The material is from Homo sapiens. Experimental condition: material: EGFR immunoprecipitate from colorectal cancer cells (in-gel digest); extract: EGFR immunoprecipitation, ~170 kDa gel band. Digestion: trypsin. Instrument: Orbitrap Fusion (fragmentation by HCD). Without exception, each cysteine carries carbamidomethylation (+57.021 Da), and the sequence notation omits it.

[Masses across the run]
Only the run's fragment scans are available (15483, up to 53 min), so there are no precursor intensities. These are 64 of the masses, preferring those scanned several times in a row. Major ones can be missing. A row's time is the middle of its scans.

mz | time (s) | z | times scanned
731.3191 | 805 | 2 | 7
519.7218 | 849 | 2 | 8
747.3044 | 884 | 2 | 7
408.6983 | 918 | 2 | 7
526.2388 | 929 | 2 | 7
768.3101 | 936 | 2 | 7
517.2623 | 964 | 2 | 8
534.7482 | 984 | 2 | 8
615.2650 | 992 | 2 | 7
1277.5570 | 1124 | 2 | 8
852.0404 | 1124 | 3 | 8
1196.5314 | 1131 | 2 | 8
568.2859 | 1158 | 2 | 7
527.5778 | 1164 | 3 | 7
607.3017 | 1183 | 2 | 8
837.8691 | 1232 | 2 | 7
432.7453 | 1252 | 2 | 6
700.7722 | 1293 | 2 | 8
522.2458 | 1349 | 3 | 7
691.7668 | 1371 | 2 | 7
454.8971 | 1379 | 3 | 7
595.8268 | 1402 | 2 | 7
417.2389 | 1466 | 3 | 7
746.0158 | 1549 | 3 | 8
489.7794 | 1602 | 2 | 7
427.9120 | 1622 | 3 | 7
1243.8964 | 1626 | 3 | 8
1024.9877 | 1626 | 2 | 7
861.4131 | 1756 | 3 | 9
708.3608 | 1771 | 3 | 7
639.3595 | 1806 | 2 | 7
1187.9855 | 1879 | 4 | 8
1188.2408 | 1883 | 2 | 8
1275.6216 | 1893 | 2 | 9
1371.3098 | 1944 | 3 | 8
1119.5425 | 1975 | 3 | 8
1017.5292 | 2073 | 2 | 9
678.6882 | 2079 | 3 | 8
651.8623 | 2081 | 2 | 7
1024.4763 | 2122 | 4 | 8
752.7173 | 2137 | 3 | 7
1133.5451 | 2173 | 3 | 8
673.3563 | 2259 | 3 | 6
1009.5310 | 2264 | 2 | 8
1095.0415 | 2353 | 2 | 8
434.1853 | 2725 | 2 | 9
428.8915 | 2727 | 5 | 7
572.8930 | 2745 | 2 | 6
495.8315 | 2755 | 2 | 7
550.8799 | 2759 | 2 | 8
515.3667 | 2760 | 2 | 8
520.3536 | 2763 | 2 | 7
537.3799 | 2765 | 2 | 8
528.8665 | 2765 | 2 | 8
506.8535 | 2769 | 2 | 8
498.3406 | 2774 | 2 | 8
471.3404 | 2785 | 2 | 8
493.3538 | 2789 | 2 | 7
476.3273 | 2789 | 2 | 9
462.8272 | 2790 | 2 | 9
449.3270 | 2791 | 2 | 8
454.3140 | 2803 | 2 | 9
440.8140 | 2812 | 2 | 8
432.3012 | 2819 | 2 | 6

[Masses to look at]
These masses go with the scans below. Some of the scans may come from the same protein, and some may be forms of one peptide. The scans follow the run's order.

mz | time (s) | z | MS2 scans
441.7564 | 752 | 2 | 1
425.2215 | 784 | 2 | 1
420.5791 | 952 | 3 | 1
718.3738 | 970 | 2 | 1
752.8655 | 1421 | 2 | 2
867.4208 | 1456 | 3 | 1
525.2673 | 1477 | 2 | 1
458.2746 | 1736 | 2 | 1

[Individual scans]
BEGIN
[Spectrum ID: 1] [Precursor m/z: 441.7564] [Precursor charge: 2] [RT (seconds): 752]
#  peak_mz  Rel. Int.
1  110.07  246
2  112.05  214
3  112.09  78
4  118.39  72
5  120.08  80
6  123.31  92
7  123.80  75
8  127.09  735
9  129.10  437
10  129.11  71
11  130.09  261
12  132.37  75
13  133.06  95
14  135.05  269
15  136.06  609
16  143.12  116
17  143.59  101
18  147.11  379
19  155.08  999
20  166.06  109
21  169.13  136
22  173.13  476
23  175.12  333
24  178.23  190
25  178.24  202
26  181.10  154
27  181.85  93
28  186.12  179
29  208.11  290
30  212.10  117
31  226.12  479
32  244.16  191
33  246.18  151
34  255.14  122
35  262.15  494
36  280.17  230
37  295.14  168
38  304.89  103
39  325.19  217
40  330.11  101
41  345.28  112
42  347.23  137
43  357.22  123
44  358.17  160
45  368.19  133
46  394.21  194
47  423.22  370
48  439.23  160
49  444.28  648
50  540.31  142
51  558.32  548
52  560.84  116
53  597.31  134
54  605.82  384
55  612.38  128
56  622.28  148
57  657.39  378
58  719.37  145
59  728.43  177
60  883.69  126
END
Annotated peaks: a2 at 127.09, y1-H2O at 129.10, y1-NH3 at 130.09, y1 at 147.11, b2 at 155.08, b3-H2O at 208.11, int(NP) at 212.10, b3 at 226.12, y2 at 246.18, b4 at 325.19, y3 at 347.23, b5 at 439.23, y4 at 444.28, y5-H2O at 540.31, y5 at 558.32, y6 at 657.39, b8-NH3 at 719.37, y7 at 728.43
Interpretation: (+26)-AGAVNPTVK (90%)
From: Dipeptidyl peptidase 4 (DPP4, P27487)

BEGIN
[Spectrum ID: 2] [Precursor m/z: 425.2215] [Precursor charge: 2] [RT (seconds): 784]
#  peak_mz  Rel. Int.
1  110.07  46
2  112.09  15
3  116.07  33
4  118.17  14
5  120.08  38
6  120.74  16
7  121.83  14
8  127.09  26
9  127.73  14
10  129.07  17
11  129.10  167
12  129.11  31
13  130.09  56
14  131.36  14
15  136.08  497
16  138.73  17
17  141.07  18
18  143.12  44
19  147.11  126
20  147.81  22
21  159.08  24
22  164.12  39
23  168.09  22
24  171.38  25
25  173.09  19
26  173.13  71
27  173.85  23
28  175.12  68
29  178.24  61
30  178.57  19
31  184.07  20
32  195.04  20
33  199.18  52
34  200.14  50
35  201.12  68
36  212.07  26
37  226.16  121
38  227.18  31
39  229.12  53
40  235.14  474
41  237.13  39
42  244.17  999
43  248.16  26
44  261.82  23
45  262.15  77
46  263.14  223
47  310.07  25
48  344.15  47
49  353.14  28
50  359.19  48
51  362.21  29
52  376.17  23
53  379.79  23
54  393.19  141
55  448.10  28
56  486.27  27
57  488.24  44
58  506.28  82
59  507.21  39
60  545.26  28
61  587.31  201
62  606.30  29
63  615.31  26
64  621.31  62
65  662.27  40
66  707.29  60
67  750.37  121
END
Annotated peaks: y1-H2O at 129.10, y1-NH3 at 130.09, imm Y at 136.08, y1 at 147.11, int(VE-CO) at 201.12, y2-H2O at 226.16, int(VE) at 229.12, a2 at 235.14, y2 at 244.17, b2 at 263.14, int(VED) at 344.15, y3 at 359.19, b3 at 362.21, y4 at 488.24, int(YVED) at 507.21, y5 at 587.31, y6 at 750.37
Interpretation: VYVEDPK (99%)
From: Alpha-2-macroglobulin (A2M, Q7SIH1, Bos taurus), a common contaminant

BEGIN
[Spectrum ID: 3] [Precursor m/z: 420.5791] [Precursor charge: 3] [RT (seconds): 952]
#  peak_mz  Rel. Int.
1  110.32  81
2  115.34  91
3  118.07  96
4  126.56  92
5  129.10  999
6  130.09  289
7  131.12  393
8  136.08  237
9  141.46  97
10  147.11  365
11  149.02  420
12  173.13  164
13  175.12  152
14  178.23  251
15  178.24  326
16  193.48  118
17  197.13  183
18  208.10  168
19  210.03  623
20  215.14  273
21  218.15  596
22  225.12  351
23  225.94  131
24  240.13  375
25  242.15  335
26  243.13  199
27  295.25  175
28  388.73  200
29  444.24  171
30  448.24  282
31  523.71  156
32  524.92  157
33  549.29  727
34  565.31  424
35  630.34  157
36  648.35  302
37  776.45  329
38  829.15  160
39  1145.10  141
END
Annotated peaks: y1-H2O at 129.10, y1-NH3 at 130.09, y1 at 147.11, int(LE-CO) at 215.14, y2 at 218.15, b2-NH3 at 225.12, b2 at 242.15, int(LE) at 243.13, y7^2 at 388.73, y8-H2O^2 at 444.24, y4 at 448.24, y5 at 549.29, y10-NH3^2 at 565.31, y6-H2O at 630.34, y6 at 648.35, y7 at 776.45
Interpretation: LQLEKVTTEAK (99%)
From: Myosin-9 (MYH9, P35579) (or a close relative)

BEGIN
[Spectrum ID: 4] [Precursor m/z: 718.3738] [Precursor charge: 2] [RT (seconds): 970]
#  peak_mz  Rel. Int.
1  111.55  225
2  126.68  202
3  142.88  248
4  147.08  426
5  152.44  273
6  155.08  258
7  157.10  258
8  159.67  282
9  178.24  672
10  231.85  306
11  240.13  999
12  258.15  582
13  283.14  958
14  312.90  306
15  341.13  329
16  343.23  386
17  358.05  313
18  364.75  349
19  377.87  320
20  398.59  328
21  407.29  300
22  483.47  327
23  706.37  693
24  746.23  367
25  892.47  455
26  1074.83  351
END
Annotated peaks: b2-H2O at 240.13, b2 at 258.15, a3 at 343.23, y5 at 706.37
Interpretation: EKINEDMRLMR as its M+1 isotope (45%)
From: DNA repair protein RAD50 (RAD50, Q92878), if the peptide is right

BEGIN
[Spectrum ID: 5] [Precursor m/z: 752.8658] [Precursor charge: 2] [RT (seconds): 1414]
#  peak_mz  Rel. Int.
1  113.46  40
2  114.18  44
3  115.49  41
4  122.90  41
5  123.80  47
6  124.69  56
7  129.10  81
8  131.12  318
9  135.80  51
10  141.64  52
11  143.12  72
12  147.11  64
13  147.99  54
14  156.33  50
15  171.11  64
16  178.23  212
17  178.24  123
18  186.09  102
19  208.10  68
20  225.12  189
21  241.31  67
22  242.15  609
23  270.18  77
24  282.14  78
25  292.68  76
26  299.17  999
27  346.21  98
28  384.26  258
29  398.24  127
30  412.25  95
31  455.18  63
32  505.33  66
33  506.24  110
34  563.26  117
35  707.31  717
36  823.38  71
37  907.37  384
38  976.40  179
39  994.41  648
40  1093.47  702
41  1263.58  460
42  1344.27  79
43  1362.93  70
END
Annotated peaks: y1-H2O at 129.10, y1 at 147.11, b2-NH3 at 225.12, b2 at 242.15, b3-NH3 at 282.14, b3 at 299.17, y3 at 346.21, b4 at 398.24, y4 at 506.24, y5 at 563.26, y12 at 1263.58
Interpretation: LQGVVSWGDGCAQK (99%)
From: Serine protease 1 (PRSS1, P07477)

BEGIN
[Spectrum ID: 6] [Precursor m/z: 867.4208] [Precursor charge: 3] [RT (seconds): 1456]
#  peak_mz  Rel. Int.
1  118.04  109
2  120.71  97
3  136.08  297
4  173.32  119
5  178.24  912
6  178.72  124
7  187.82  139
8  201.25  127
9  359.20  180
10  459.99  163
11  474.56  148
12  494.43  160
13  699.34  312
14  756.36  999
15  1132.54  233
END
Annotated peaks: imm Y at 136.08, y3 at 359.20, y6 at 699.34, y7 at 756.36, y10 at 1132.54
Interpretation: LYQAM(ox)QPVYTSGIYNVGPENPSR (60%)
From: Tensin-3 (TNS3, Q68CZ2), if the peptide is right

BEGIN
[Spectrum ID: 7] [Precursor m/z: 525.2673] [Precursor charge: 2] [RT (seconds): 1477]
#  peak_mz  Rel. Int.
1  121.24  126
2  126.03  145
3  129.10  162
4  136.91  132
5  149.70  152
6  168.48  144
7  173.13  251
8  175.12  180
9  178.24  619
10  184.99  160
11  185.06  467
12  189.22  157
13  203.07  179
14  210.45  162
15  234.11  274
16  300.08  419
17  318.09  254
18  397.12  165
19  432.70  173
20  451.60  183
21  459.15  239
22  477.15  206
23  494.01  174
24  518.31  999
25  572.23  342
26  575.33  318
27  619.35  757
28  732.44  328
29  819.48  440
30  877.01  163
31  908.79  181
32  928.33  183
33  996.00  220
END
Annotated peaks: y1 at 175.12, a2 at 203.07, b3-H2O at 300.08, b3 at 318.09, y4 at 518.31, y5 at 619.35, y6 at 732.44, y7 at 819.48
Interpretation: DDSLTPFVR (99%)
From: Neuron navigator 2 (NAV2, Q8IVL1)

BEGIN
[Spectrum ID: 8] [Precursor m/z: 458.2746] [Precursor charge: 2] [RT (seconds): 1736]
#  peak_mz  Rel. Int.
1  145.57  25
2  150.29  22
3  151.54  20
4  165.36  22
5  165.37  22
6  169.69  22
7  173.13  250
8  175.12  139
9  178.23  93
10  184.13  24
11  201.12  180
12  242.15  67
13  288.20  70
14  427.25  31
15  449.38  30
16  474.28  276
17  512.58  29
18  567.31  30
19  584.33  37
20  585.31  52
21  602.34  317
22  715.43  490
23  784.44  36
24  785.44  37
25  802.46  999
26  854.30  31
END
Annotated peaks: a2 at 173.13, y1 at 175.12, b2 at 201.12, int(LQ) at 242.15, y2 at 288.20, y3 at 474.28, y4-H2O at 584.33, y4-NH3 at 585.31, y4 at 602.34, y5 at 715.43, y6-H2O at 784.44, y6 at 802.46
Interpretation: ISLQWLR (99%)
From: Dipeptidyl peptidase 4 (DPP4, P27487)

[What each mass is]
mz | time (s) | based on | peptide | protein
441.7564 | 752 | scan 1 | (+26)-AGAVNPTVK | DPP4
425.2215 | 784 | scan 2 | VYVEDPK | A2M of Bos taurus, a contaminant
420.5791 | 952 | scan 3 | LQLEKVTTEAK | MYH9 (or a close relative)
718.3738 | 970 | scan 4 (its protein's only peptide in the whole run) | EKINEDMRLMR as its M+1 isotope (only a guess) | RAD50, if the peptide is right (rests on one peptide)
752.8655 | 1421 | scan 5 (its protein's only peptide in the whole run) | LQGVVSWGDGCAQK | PRSS1 (rests on one peptide)
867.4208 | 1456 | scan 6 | LYQAM(ox)QPVYTSGIYNVGPENPSR (uncertain) | TNS3, if the peptide is right
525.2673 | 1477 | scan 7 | DDSLTPFVR | NAV2
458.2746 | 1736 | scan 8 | ISLQWLR | DPP4

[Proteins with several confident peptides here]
- Scans 1 and 8: 2 peptides of Dipeptidyl peptidase 4 (DPP4, P27487). These scans cover residues 259-267 and 311-317 of its 766 residues.